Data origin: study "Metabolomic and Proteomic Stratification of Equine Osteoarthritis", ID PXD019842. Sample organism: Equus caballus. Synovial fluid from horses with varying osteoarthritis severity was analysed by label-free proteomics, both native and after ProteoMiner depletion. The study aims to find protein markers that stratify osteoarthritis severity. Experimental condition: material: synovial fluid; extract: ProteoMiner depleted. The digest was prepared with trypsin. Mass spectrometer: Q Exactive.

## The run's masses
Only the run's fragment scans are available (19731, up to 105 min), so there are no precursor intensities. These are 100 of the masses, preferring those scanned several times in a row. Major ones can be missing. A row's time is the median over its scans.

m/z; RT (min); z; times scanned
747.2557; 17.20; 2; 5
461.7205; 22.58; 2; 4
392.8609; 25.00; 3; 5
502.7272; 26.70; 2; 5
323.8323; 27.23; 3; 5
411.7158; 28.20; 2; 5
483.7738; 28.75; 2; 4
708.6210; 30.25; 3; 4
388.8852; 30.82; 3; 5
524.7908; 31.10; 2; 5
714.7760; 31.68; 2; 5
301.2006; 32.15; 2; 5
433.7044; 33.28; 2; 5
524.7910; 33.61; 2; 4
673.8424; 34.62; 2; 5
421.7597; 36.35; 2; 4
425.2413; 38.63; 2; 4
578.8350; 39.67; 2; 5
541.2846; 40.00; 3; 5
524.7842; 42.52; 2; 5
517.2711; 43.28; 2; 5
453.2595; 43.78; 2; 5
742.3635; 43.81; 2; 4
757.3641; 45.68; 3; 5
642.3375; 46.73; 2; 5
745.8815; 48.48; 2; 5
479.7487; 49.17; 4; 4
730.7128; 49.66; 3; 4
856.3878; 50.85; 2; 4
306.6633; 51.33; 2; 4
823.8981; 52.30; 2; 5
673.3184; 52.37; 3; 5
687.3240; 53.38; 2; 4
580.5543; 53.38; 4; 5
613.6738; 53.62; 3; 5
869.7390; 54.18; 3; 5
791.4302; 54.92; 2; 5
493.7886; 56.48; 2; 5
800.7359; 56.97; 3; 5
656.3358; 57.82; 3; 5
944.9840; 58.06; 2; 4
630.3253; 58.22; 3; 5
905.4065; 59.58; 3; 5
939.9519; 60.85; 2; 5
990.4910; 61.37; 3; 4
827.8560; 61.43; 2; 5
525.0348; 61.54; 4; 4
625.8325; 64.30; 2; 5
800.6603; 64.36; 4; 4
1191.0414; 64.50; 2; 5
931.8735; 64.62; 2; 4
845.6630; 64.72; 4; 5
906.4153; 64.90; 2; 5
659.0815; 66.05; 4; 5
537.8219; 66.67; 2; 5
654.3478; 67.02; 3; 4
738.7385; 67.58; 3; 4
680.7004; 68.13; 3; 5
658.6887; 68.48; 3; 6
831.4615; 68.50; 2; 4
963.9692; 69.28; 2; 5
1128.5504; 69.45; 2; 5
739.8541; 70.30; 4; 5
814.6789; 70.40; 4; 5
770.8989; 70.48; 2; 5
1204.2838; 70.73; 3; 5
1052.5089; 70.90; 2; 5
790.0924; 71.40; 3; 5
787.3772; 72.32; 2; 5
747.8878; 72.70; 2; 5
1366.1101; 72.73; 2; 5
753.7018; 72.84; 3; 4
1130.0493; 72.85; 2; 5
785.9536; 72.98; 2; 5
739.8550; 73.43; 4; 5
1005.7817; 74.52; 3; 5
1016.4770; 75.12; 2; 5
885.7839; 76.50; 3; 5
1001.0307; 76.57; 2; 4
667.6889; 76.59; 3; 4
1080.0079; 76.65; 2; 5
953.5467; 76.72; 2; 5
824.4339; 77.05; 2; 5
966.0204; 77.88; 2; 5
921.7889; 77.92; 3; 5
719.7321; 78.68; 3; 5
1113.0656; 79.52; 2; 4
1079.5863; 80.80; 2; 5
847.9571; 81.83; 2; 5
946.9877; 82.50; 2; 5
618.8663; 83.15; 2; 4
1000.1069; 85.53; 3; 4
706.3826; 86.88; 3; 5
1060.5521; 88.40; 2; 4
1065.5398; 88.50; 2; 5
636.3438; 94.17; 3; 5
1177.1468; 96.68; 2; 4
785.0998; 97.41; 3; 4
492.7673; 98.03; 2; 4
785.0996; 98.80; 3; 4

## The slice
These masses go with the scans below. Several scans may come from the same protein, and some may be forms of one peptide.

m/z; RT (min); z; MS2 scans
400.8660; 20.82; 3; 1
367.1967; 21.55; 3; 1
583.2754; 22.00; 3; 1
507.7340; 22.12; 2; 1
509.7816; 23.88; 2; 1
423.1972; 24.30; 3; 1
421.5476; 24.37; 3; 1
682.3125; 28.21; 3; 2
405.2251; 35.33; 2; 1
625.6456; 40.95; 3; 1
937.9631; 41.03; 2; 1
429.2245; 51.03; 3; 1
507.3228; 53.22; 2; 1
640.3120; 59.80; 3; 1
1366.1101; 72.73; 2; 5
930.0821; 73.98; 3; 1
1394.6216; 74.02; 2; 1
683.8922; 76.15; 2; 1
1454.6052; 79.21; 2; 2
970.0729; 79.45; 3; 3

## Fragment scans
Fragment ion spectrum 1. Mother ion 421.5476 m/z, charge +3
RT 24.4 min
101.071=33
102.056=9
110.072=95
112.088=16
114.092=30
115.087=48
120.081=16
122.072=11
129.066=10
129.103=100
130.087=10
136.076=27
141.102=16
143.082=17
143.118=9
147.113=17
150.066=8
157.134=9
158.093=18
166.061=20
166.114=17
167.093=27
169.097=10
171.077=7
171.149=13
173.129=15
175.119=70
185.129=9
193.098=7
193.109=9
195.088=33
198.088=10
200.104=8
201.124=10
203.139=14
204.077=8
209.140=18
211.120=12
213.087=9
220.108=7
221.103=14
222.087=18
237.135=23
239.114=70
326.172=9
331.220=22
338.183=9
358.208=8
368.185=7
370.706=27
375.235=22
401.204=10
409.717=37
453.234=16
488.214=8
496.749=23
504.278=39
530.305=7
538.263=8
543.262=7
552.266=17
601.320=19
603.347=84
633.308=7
Top hit: AAQSSPAFGDRR [fairly confident]
Protein: Delta-aminolevulinic acid dehydratase (ALAD, A0A9L0RDT1)
Explained peaks: 101.071 (immonium Q) | 112.088 (immonium R-NH3) | 115.087 (a2) | 120.081 (immonium F) | 143.082 (b2) | 158.093 (y1-NH3) | 166.114 (y2++) | 175.119 (y1) | 331.220 (y2) | 401.204 (y7-NH3++) | 409.717 (y7++) | 453.234 (y8++) | 488.214 (internal-PAFGD) | 496.749 (y9++) | 552.266 (y10-NH3++) | 633.308 (y5-NH3)

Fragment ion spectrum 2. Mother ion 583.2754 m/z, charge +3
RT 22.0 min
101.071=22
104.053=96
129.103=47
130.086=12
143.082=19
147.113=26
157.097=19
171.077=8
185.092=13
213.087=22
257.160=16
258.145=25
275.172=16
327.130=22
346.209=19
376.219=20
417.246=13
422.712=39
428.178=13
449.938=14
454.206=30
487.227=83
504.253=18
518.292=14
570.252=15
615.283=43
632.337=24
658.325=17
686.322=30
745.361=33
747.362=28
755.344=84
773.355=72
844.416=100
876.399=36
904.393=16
Top hit: RNTDQASMPDNTAAQK [confident]
Protein: Myosin-9 (MYH9, F6X485)
Explained peaks: 101.071 (immonium Q) | 104.053 (immonium M) | 129.103 (y1-H2O) | 130.086 (y1-NH3) | 143.082 (internal-AA) | 147.113 (y1) | 185.092 (internal-PD-CO) | 213.087 (internal-PD) | 257.160 (y2-H2O) | 258.145 (y2-NH3) | 275.172 (y2) | 327.130 (internal-PDN) | 346.209 (y3) | 417.246 (y4) | 422.712 (y8++) | 428.178 (internal-PDNT) | 487.227 (b4) | 518.292 (y5) | 570.252 (internal-PDNTAA) | 615.283 (b5) | 632.337 (y6) | 658.325 (a6) | 686.322 (b6) | 745.361 (a7) | 747.362 (y7) | 755.344 (b7-H2O) | 773.355 (b7) | 844.416 (y8) | 876.399 (a8) | 904.393 (b8)

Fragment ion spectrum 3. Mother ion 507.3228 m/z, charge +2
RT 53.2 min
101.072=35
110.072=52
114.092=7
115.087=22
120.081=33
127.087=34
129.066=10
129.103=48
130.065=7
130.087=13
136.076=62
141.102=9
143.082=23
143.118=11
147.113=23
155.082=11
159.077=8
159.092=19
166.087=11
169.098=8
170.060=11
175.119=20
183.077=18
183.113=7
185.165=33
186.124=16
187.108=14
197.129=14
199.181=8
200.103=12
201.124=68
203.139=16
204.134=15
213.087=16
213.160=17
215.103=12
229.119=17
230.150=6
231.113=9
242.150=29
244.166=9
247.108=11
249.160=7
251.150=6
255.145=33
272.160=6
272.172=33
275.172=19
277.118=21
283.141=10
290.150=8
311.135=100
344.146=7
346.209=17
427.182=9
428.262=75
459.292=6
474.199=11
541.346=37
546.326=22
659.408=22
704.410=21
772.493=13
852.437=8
Top hit: AAVLLSLAAGK [confident]
Protein: Trans-1,2-dihydrobenzene-1,2-diol dehydrogenase (DHDH, A0A5F5PQ51)
Explained peaks: 115.087 (a2) | 129.103 (y1-H2O) | 130.087 (y1-NH3) | 143.082 (b2) | 147.113 (y1) | 186.124 (y2-H2O) | 187.108 (y2-NH3) | 204.134 (y2) | 230.150 (y5++) | 242.150 (b3) | 275.172 (y3) | 346.209 (y4) | 459.292 (y5) | 546.326 (y6) | 659.408 (y7) | 772.493 (y8)

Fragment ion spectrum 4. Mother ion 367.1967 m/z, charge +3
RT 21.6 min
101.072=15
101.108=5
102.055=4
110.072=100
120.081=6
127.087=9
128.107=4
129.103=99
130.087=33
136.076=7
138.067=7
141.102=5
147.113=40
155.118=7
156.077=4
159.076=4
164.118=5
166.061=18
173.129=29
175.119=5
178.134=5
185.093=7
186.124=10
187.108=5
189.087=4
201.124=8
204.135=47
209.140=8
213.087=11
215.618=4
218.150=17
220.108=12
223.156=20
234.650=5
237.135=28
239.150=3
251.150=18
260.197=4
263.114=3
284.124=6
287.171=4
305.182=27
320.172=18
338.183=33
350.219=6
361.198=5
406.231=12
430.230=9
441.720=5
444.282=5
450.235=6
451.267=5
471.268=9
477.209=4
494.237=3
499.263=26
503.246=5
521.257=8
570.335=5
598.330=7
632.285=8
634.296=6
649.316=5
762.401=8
Top hit: TVHIQDTTGK [confident]
Protein: Fibrinogen gamma chain (FGG, F6W2Y1)
Explained peaks: 101.072 (immonium Q) | 101.108 (immonium K) | 110.072 (immonium H) | 129.103 (y1-H2O) | 130.087 (y1-NH3) | 147.113 (y1) | 159.076 (internal-TG) | 173.129 (a2) | 186.124 (y2-H2O) | 187.108 (y2-NH3) | 201.124 (b2) | 204.135 (y2) | 209.140 (internal-VH-CO) | 223.156 (internal-HI-CO) | 237.135 (internal-VH) | 251.150 (internal-HI) | 287.171 (y3-H2O) | 305.182 (y3) | 320.172 (b3-H2O) | 338.183 (b3) | 350.219 (internal-VHI) | 406.231 (y4) | 441.720 (y8-NH3++) | 450.235 (y8++) | 451.267 (b4) | 494.237 (internal-HIQD) | 503.246 (y5-H2O) | 521.257 (y5) | 632.285 (y6-NH3) | 649.316 (y6) | 762.401 (y7)

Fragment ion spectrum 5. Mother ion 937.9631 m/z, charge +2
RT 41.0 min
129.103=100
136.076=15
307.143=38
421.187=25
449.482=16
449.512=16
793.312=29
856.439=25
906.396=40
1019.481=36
Top hit: KLEEDQIILEDQNC[Carbamidomethyl]K [fairly confident]
Protein: Myosin-9 (MYH9, F6X485)
Explained peaks: 129.103 (y1-H2O) | 307.143 (y2) | 421.187 (y3) | 793.312 (y6) | 856.439 (b7) | 906.396 (y7) | 1019.481 (y8)

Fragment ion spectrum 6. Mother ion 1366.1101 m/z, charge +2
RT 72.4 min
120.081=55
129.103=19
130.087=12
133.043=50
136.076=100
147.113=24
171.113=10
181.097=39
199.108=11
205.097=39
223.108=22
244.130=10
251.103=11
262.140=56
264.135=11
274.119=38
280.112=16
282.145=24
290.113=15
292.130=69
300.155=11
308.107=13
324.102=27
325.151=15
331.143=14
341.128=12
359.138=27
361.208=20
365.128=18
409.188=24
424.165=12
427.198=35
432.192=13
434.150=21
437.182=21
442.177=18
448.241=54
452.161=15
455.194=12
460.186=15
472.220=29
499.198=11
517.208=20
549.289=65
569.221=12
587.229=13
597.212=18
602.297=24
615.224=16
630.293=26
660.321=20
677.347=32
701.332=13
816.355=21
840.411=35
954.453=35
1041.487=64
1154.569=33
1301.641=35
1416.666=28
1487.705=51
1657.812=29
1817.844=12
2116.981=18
Top hit: FGSYC[Carbamidomethyl]PTTC[Carbamidomethyl]GIADFLSNYQTSVDK [confident]
Protein: Fibrinogen gamma chain (FGG, F6W2Y1)
Explained peaks: 120.081 (immonium F) | 129.103 (y1-H2O) | 130.087 (y1-NH3) | 133.043 (immonium C(cam)) | 136.076 (immonium Y) | 147.113 (y1) | 171.113 (internal-GI) | 181.097 (internal-PT-H2O) | 199.108 (internal-PT) | 205.097 (b2) | 223.108 (internal-SY-CO) | 244.130 (y2-H2O) | 251.103 (internal-SY) | 262.140 (y2) | 264.135 (a3) | 274.119 (b3-H2O) | 282.145 (internal-PTT-H2O) | 292.130 (b3) | 300.155 (internal-PTT) | 324.102 (internal-YC[Carbamidomethyl]) | 331.143 (internal-C[Carbamidomethyl]GI) | 341.128 (internal-C[Carbamidomethyl]PT-H2O) | 359.138 (internal-C[Carbamidomethyl]PT) | 361.208 (y3) | 427.198 (a4) | 432.192 (internal-TC[Carbamidomethyl]GI) | 437.182 (b4-H2O) | 448.241 (y4) | 455.194 (b4) | 460.186 (internal-C[Carbamidomethyl]PTT) | 517.208 (internal-PTTC[Carbamidomethyl]G) | 549.289 (y5) | 587.229 (a5) | 597.212 (b5-H2O) | 615.224 (b5) | 630.293 (internal-PTTC[Carbamidomethyl]GI) | 660.321 (y6-NH3) | 677.347 (y6) | 840.411 (y7) | 954.453 (y8) | 1041.487 (y9) | 1154.569 (y10) | 1301.641 (y11) | 1416.666 (y12) | 1487.705 (y13) | 1657.812 (y15) | 1817.844 (y16) | 2116.981 (y19)

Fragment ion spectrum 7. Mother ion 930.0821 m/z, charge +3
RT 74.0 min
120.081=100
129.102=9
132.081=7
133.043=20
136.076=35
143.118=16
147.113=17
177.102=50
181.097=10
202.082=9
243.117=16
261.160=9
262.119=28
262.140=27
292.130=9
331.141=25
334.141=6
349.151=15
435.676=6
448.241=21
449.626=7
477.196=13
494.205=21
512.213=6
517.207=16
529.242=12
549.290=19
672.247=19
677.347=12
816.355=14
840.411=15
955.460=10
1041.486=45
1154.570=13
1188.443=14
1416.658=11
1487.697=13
Against scan 6, the neutral mass is about 57.02 Da heavier. Shared peaks include scan 6's y4, y5, y6, y7, y9, y10, y12 and y13. Moved by the same mass: scan 6's b2 to 262.119, b3 to 349.151, b4 to 512.213, b5 to 672.247.
Top hit: [Carbamidomethyl]-FGSYC[Carbamidomethyl]PTTC[Carbamidomethyl]GIADFLSNYQTSVDK [leaning]
Protein: Fibrinogen gamma chain (FGG, F6W2Y1), if the peptide is right
Explained peaks: 120.081 (immonium F) | 129.102 (y1-H2O) | 133.043 (immonium C(cam)) | 136.076 (immonium Y) | 147.113 (y1) | 177.102 (a1) | 202.082 (internal-SN) | 261.160 (internal-FL) | 262.119 (b2) | 262.140 (y2) | 292.130 (internal-YQ) | 331.141 (b3-H2O) | 334.141 (internal-ADF) | 349.151 (b3) | 448.241 (y4) | 494.205 (b4-H2O) | 512.213 (b4) | 517.207 (internal-PTTC[Carbamidomethyl]G) | 549.290 (y5) | 672.247 (b5) | 677.347 (y6) | 840.411 (y7) | 1041.486 (y9) | 1154.570 (y10) | 1188.443 (b10) | 1416.658 (y12) | 1487.697 (y13)

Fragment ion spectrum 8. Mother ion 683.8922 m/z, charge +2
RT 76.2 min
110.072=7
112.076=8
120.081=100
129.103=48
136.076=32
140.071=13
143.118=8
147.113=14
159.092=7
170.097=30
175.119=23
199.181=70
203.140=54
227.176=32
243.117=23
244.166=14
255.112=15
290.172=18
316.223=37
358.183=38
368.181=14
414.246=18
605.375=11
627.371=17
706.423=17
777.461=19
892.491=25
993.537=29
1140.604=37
Top hit: LLFTDATLGFLR [confident]
Protein: Transferrin (TF, F6PKE1)
Explained peaks: 120.081 (immonium F) | 175.119 (y1) | 199.181 (a2) | 227.176 (b2) | 605.375 (y5) | 706.423 (y6) | 777.461 (y7) | 892.491 (y8) | 993.537 (y9) | 1140.604 (y10)

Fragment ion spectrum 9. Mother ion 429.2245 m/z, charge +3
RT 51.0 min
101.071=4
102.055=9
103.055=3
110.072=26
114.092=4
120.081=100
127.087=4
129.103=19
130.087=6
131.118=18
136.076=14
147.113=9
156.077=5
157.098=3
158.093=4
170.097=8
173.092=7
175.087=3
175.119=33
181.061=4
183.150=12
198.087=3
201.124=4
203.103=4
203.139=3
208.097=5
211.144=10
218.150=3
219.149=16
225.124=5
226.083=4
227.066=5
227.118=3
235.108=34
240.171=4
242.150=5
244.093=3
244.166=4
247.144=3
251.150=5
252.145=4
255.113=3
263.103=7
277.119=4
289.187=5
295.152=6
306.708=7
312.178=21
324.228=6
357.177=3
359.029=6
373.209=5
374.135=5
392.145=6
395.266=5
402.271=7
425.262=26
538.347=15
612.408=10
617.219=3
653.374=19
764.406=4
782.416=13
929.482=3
Top hit: LQDFEDILHR [confident]
Protein: Fibrinogen gamma chain (FGG, F6W2Y1)
Explained peaks: 101.071 (immonium Q) | 102.055 (immonium E) | 110.072 (immonium H) | 120.081 (immonium F) | 158.093 (y1-NH3) | 175.119 (y1) | 225.124 (b2-NH3) | 235.108 (internal-DF-CO) | 242.150 (b2) | 244.093 (internal-QD) | 251.150 (internal-LH) | 263.103 (internal-DF) | 277.119 (internal-FE) | 295.152 (y2-NH3) | 312.178 (y2) | 357.177 (b3) | 374.135 (internal-DFE-H2O) | 392.145 (internal-DFE) | 425.262 (y3) | 538.347 (y4) | 653.374 (y5) | 764.406 (y6-H2O) | 782.416 (y6) | 929.482 (y7)

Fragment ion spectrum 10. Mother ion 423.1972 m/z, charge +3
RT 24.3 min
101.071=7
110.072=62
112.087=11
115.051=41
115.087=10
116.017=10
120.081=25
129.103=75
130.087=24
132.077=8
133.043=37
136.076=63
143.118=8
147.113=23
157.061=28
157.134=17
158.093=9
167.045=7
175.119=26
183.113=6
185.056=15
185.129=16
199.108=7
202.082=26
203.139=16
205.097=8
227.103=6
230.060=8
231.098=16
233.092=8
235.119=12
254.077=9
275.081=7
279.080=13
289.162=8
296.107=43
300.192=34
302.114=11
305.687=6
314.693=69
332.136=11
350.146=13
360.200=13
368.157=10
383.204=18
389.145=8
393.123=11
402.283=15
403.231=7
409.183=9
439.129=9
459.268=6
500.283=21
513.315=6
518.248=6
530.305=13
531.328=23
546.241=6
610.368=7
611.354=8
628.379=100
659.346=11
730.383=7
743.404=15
Top hit: SNC[Carbamidomethyl]YDPERVK [confident]
Protein: Clathrin heavy chain (CLTC, A0A3Q2GYQ4)
Explained peaks: 112.087 (immonium R-NH3) | 129.103 (y1-H2O) | 130.087 (y1-NH3) | 133.043 (immonium C(cam)) | 136.076 (immonium Y) | 147.113 (y1) | 185.056 (b2-NH3) | 202.082 (b2) | 305.687 (y5-H2O++) | 314.693 (y5++) | 383.204 (internal-PER) | 402.283 (y3) | 439.129 (internal-C[Carbamidomethyl]YD) | 513.315 (y4-H2O) | 531.328 (y4) | 610.368 (y5-H2O) | 611.354 (y5-NH3) | 628.379 (y5) | 743.404 (y6)

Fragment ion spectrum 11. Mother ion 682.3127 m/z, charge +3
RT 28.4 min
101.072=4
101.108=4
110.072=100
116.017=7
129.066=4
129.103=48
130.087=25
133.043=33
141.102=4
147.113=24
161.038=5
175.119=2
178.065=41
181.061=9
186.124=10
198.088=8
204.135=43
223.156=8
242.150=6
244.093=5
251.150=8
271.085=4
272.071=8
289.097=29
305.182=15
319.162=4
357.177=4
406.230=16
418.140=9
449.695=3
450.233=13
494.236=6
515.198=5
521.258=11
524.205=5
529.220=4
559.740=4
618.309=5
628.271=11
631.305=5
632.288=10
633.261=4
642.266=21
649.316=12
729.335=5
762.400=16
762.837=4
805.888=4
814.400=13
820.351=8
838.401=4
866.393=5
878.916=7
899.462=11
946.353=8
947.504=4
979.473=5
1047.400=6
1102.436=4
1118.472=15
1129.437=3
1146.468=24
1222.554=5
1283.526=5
Compared with scan 4, the neutral mass is about 945.35 Da heavier. Recurring here: scan 4's y1, y2, y3, y4, y5, y6, y7 and y8++. Moved by the same mass: scan 4's b2 to 1146.468 (b9 here), b3 to 1283.526 (b10 here).
Top hit: C[Carbamidomethyl]QEPC[Carbamidomethyl]RDTVHIQDTTGK [confident]
Protein: Fibrinogen gamma chain (FGG, F6W2Y1)
Explained peaks: 101.072 (immonium Q) | 101.108 (immonium K) | 110.072 (immonium H) | 129.103 (y1-H2O) | 130.087 (y1-NH3) | 133.043 (a1) | 147.113 (y1) | 186.124 (y2-H2O) | 204.135 (y2) | 223.156 (internal-HI-CO) | 242.150 (internal-IQ) | 244.093 (internal-QD) | 251.150 (internal-HI) | 271.085 (b2-H2O) | 272.071 (b2-NH3) | 289.097 (b2) | 305.182 (y3) | 357.177 (internal-IQD) | 406.230 (y4) | 418.140 (b3) | 450.233 (y8++) | 494.236 (internal-HIQD) | 521.258 (y5) | 524.205 (b8++) | 529.220 (internal-PC[Carbamidomethyl]RD) | 631.305 (y6-H2O) | 632.288 (y6-NH3) | 633.261 (b10-H2O++) | 642.266 (b10++) | 649.316 (y6) | 729.335 (internal-PC[Carbamidomethyl]RDTV) | 762.400 (y7) | 762.837 (b12++) | 805.888 (y14-NH3++) | 814.400 (y14++) | 820.351 (b13++) | 878.916 (y15++) | 899.462 (y8) | 946.353 (b7) | 1047.400 (b8) | 1118.472 (a9) | 1129.437 (b9-NH3) | 1146.468 (b9) | 1283.526 (b10)

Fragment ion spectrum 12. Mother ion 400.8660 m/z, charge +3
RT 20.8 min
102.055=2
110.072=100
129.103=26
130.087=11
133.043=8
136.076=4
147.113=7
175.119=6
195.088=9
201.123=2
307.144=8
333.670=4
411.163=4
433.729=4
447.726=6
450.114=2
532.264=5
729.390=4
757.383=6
Top hit: HGDTVRVEC[Carbamidomethyl]K [confident]
Protein: Coagulation factor XIII B chain (F13B, A0A9L0S2P1)
Explained peaks: 102.055 (immonium E) | 110.072 (immonium H) | 129.103 (y1-H2O) | 130.087 (y1-NH3) | 133.043 (immonium C(cam)) | 147.113 (y1) | 195.088 (b2) | 201.123 (internal-TV) | 307.144 (y2) | 333.670 (b6++) | 411.163 (b4) | 447.726 (b8++) | 532.264 (y9++)

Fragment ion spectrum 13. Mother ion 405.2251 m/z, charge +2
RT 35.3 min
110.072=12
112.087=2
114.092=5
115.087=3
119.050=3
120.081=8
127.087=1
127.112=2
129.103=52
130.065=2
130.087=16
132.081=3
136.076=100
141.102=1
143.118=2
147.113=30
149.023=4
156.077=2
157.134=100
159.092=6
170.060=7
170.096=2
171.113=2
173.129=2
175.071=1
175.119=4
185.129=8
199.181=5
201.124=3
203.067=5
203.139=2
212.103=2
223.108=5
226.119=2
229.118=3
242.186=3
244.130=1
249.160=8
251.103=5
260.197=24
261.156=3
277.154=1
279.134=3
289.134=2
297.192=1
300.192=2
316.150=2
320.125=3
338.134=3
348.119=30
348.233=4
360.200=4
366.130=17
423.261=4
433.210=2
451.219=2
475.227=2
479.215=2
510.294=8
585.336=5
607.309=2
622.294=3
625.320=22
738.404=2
Top hit: AIDSYIK [confident]
Protein: Clathrin heavy chain (CLTC, A0A3Q2GYQ4)
Explained peaks: 129.103 (y1-H2O) | 130.087 (y1-NH3) | 136.076 (immonium Y) | 147.113 (y1) | 157.134 (a2) | 175.071 (internal-DS-CO) | 185.129 (b2) | 201.124 (internal-ID-CO) | 203.067 (internal-DS) | 223.108 (internal-SY-CO) | 229.118 (internal-ID) | 242.186 (y2-H2O) | 249.160 (internal-YI-CO) | 251.103 (internal-SY) | 260.197 (y2) | 277.154 (internal-YI) | 316.150 (internal-IDS) | 348.119 (internal-DSY-H2O) | 366.130 (internal-DSY) | 423.261 (y3) | 479.215 (internal-IDSY) | 510.294 (y4) | 607.309 (y5-H2O) | 625.320 (y5) | 738.404 (y6)

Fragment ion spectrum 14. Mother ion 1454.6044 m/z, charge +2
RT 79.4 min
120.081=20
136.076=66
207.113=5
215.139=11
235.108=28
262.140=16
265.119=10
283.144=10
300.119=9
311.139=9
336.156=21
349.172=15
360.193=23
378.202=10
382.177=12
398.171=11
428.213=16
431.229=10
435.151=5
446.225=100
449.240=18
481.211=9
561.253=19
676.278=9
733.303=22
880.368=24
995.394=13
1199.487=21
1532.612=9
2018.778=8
Top hit: LTYAYFMGGEAGDAFDGFDFGDDPSDK [confident]
Protein: Fibrinogen gamma chain (FGG, F6W2Y1)
Explained peaks: 120.081 (immonium F) | 136.076 (immonium Y) | 207.113 (internal-YA-CO) | 215.139 (b2) | 235.108 (internal-YA) | 262.140 (y2) | 265.119 (internal-TY) | 283.144 (internal-YF-CO) | 300.119 (internal-DPS) | 311.139 (internal-YF) | 336.156 (internal-TYA) | 349.172 (y3) | 360.193 (b3-H2O) | 378.202 (b3) | 382.177 (internal-AYF) | 398.171 (internal-YAY) | 428.213 (y4-H2O) | 431.229 (b4-H2O) | 435.151 (internal-DGFD) | 446.225 (y4) | 449.240 (b4) | 561.253 (y5) | 676.278 (y6) | 733.303 (y7) | 880.368 (y8) | 995.394 (y9) | 1199.487 (y11) | 1532.612 (y14) | 2018.778 (y20)

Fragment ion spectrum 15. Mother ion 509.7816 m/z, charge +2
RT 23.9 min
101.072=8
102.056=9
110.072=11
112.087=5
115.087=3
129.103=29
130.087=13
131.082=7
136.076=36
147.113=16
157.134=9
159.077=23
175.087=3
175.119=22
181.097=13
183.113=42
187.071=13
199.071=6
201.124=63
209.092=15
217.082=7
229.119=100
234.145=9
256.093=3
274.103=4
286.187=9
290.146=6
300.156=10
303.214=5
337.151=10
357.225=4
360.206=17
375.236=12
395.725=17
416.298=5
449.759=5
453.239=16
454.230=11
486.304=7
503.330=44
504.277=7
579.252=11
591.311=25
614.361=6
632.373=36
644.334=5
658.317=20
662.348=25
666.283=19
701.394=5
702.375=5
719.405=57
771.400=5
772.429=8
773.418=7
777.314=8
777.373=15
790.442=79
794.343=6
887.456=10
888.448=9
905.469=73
Top hit: LDASESLRK [confident]
Protein: Clathrin heavy chain (CLTC, A0A3Q2GYQ4)
Explained peaks: 102.056 (immonium E) | 112.087 (immonium R-NH3) | 129.103 (y1-H2O) | 130.087 (y1-NH3) | 131.082 (internal-AS-CO) | 147.113 (y1) | 159.077 (internal-AS) | 187.071 (internal-DA) | 199.071 (internal-SE-H2O) | 201.124 (a2) | 217.082 (internal-SE) | 229.119 (b2) | 256.093 (internal-DAS-H2O) | 274.103 (internal-DAS) | 286.187 (y2-NH3) | 300.156 (b3) | 303.214 (y2) | 357.225 (internal-SLR) | 360.206 (y6++) | 395.725 (y7++) | 416.298 (y3) | 453.239 (y8++) | 486.304 (y4-NH3) | 503.330 (y4) | 614.361 (y5-H2O) | 632.373 (y5) | 701.394 (y6-H2O) | 702.375 (y6-NH3) | 719.405 (y6) | 772.429 (y7-H2O) | 773.418 (y7-NH3) | 790.442 (y7) | 887.456 (y8-H2O) | 888.448 (y8-NH3) | 905.469 (y8)

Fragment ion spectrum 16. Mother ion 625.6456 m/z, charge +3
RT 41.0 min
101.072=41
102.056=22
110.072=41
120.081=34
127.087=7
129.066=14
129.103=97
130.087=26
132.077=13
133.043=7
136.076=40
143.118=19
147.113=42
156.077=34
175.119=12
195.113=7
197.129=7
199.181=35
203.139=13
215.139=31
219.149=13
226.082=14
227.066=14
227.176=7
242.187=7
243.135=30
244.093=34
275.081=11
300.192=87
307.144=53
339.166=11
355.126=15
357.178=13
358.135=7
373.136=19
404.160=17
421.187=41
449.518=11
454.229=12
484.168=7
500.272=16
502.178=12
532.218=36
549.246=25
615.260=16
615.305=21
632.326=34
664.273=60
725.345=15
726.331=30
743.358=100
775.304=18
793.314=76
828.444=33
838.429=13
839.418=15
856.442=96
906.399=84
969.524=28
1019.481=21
Same neutral mass as scan 5, in a different charge state and at about the same time. The peaks in common include that scan's b7, y2, y3, y6, y7 and y8.
Top hit: KLEEDQIILEDQNC[Carbamidomethyl]K [confident]
Protein: Myosin-9 (MYH9, F6X485)
Explained peaks: 101.072 (immonium Q) | 102.056 (immonium E) | 129.103 (y1-H2O) | 130.087 (y1-NH3) | 133.043 (immonium C(cam)) | 147.113 (y1) | 199.181 (internal-II-CO) | 215.139 (internal-LE-CO) | 227.176 (internal-II) | 242.187 (b2) | 243.135 (internal-LE) | 244.093 (internal-DQ) | 275.081 (internal-NC[Carbamidomethyl]) | 307.144 (y2) | 355.126 (internal-EDQ-H2O) | 357.178 (internal-DQI) | 358.135 (internal-DQN) | 373.136 (internal-EDQ) | 404.160 (y3-NH3) | 421.187 (y3) | 500.272 (b4) | 502.178 (internal-EEDQ) | 532.218 (y4-NH3) | 549.246 (y4) | 615.305 (b5) | 664.273 (y5) | 725.345 (b6-H2O) | 726.331 (b6-NH3) | 743.358 (b6) | 775.304 (y6-H2O) | 793.314 (y6) | 828.444 (a7) | 838.429 (b7-H2O) | 839.418 (b7-NH3) | 856.442 (b7) | 906.399 (y7) | 969.524 (b8) | 1019.481 (y8)

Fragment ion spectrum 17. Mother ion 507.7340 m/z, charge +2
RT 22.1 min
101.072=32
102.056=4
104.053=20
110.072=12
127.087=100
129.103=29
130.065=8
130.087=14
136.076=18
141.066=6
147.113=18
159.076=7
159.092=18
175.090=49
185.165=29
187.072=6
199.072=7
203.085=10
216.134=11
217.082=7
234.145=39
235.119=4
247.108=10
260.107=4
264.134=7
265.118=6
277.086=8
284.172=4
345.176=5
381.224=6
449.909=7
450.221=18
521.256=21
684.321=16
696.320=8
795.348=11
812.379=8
Top hit: AMQYASESK [confident]
Protein: Clathrin heavy chain (CLTC, A0A3Q2GYQ4)
Explained peaks: 101.072 (immonium Q) | 102.056 (immonium E) | 104.053 (immonium M) | 129.103 (y1-H2O) | 130.087 (y1-NH3) | 136.076 (immonium Y) | 141.066 (internal-AS-H2O) | 147.113 (y1) | 159.076 (internal-AS) | 175.090 (a2) | 199.072 (internal-SE-H2O) | 203.085 (b2) | 216.134 (y2-H2O) | 217.082 (internal-SE) | 234.145 (y2) | 260.107 (internal-MQ) | 345.176 (y3-H2O) | 450.221 (y4) | 521.256 (y5) | 684.321 (y6) | 795.348 (y7-NH3) | 812.379 (y7)

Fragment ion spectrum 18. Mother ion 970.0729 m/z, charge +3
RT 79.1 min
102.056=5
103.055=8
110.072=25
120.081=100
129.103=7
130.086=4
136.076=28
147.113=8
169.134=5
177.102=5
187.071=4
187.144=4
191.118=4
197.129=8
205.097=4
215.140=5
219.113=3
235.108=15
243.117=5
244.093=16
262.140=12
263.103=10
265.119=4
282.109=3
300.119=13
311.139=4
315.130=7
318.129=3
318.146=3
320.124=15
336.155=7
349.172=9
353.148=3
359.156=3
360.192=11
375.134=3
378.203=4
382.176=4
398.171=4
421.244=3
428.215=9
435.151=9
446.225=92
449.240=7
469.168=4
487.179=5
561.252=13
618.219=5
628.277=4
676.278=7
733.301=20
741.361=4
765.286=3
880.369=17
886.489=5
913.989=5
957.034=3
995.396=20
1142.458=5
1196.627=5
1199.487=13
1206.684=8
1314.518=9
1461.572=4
Same neutral mass as scan 14, at another charge and at about the same time. The peaks in common include scan 14's y3, y4, y5, y6, y7, y8, y9 and y11.
Top hit: LTYAYFMGGEAGDAFDGFDFGDDPSDK [confident]
Protein: Fibrinogen gamma chain (FGG, F6W2Y1)
Explained peaks: 102.056 (immonium E) | 120.081 (immonium F) | 129.103 (y1-H2O) | 130.086 (y1-NH3) | 136.076 (immonium Y) | 147.113 (y1) | 177.102 (internal-GF-CO) | 187.071 (internal-GE) | 187.144 (a2) | 191.118 (internal-AF-CO) | 197.129 (b2-H2O) | 205.097 (internal-GF) | 215.140 (b2) | 219.113 (internal-AF) | 235.108 (internal-YA) | 244.093 (internal-GGE) | 262.140 (y2) | 263.103 (internal-FD) | 265.119 (internal-TY) | 282.109 (internal-DPS-H2O) | 300.119 (internal-DPS) | 311.139 (internal-YF) | 315.130 (internal-GGEA) | 318.146 (internal-TYA-H2O) | 320.124 (internal-FDG) | 336.155 (internal-TYA) | 349.172 (y3) | 360.192 (b3-H2O) | 375.134 (internal-MGGE) | 378.203 (b3) | 382.176 (internal-AYF) | 398.171 (internal-YAY) | 421.244 (a4) | 428.215 (y4-H2O) | 435.151 (internal-DGFD) | 446.225 (y4) | 449.240 (b4) | 561.252 (y5) | 676.278 (y6) | 733.301 (y7) | 741.361 (b6-H2O) | 880.369 (y8) | 995.396 (y9) | 1142.458 (y10) | 1199.487 (y11) | 1314.518 (y12) | 1461.572 (y13)

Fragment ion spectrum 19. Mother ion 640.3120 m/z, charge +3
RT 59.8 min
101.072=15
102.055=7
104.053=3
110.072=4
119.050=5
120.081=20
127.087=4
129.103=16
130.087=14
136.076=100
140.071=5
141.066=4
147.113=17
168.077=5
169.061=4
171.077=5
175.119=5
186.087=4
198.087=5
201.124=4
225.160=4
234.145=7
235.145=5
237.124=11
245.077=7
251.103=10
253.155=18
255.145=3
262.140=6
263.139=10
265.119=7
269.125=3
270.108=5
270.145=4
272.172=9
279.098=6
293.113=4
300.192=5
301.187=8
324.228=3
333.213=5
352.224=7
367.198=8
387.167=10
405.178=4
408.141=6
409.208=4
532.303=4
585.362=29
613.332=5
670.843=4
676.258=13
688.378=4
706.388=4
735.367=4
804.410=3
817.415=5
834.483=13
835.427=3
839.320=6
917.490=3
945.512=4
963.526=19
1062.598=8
Top hit: QGTYEDYVEGLRVFDK [confident]
Protein: Myosin light polypeptide 6 (MYL6, A0A3Q2LC54)
Explained peaks: 101.072 (a1) | 102.055 (immonium E) | 120.081 (immonium F) | 129.103 (y1-H2O) | 130.087 (y1-NH3) | 136.076 (immonium Y) | 147.113 (y1) | 168.077 (b2-H2O) | 169.061 (b2-NH3) | 186.087 (b2) | 235.145 (internal-YV-CO) | 237.124 (internal-TY-CO) | 245.077 (internal-ED) | 251.103 (internal-DY-CO) | 262.140 (y2) | 263.139 (internal-YV) | 265.119 (internal-TY) | 269.125 (b3-H2O) | 270.108 (b3-NH3) | 279.098 (internal-DY) | 293.113 (internal-YE) | 408.141 (internal-YED) | 409.208 (y3) | 613.332 (y10++) | 670.843 (y11++) | 676.258 (b6-H2O) | 735.367 (y12++) | 834.483 (y7) | 839.320 (b7-H2O) | 945.512 (y8-H2O) | 963.526 (y8) | 1062.598 (y9)

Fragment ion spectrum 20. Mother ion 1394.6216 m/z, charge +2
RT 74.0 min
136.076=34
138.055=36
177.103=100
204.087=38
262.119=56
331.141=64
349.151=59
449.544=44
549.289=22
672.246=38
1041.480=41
Top hit: [Carbamidomethyl]-FGSYC[Carbamidomethyl]PTTC[Carbamidomethyl]GIADFLSNYQTSVDK [tentative]
Protein: Fibrinogen gamma chain (FGG, F6W2Y1), if the peptide is right
Explained peaks: 136.076 (immonium Y) | 177.103 (a1) | 262.119 (b2) | 331.141 (b3-H2O) | 349.151 (b3) | 549.289 (y5) | 672.246 (b5) | 1041.480 (y9)

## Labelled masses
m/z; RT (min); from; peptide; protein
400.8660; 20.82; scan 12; HGDTVRVEC[Carbamidomethyl]K; F13B
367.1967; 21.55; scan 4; TVHIQDTTGK; FGG
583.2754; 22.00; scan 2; RNTDQASMPDNTAAQK; MYH9
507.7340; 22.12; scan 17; AMQYASESK; CLTC
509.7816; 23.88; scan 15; LDASESLRK; CLTC
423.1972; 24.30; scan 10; SNC[Carbamidomethyl]YDPERVK; CLTC
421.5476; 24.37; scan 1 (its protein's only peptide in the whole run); AAQSSPAFGDRR; ALAD (rests on one peptide)
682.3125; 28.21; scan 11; C[Carbamidomethyl]QEPC[Carbamidomethyl]RDTVHIQDTTGK; FGG
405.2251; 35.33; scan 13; AIDSYIK; CLTC
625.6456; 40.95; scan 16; KLEEDQIILEDQNC[Carbamidomethyl]K; MYH9
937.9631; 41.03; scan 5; KLEEDQIILEDQNC[Carbamidomethyl]K; MYH9
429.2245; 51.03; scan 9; LQDFEDILHR; FGG
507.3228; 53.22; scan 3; AAVLLSLAAGK; DHDH
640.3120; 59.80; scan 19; QGTYEDYVEGLRVFDK; MYL6
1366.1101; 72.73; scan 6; FGSYC[Carbamidomethyl]PTTC[Carbamidomethyl]GIADFLSNYQTSVDK; FGG
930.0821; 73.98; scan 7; [Carbamidomethyl]-FGSYC[Carbamidomethyl]PTTC[Carbamidomethyl]GIADFLSNYQTSVDK (uncertain); FGG, if the peptide is right
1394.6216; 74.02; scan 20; [Carbamidomethyl]-FGSYC[Carbamidomethyl]PTTC[Carbamidomethyl]GIADFLSNYQTSVDK (only a guess); FGG, if the peptide is right
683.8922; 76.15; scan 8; LLFTDATLGFLR; Transferrin (F6PKE1)
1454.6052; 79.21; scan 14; LTYAYFMGGEAGDAFDGFDFGDDPSDK; FGG
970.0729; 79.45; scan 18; LTYAYFMGGEAGDAFDGFDFGDDPSDK; FGG

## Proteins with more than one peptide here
- Scans 2, 5 and 16: 2 peptides of Myosin-9 (MYH9, F6X485). These scans cover residues 358-373 and 996-1010 of its 1981 residues.
- Scans 4, 6, 9, 11, 14 and 18: 5 peptides of Fibrinogen gamma chain (FGG, F6W2Y1). These scans cover residues 41-64, 66-75, 161-177 and 309-335 of its 444 residues. Scans 7 and 20 may belong here too.
- Scans 10, 13, 15 and 17: 4 peptides of Clathrin heavy chain (CLTC, A0A3Q2GYQ4). These scans cover residues 751-760, 1124-1130, 1537-1545 and 1620-1628 of its 1681 residues.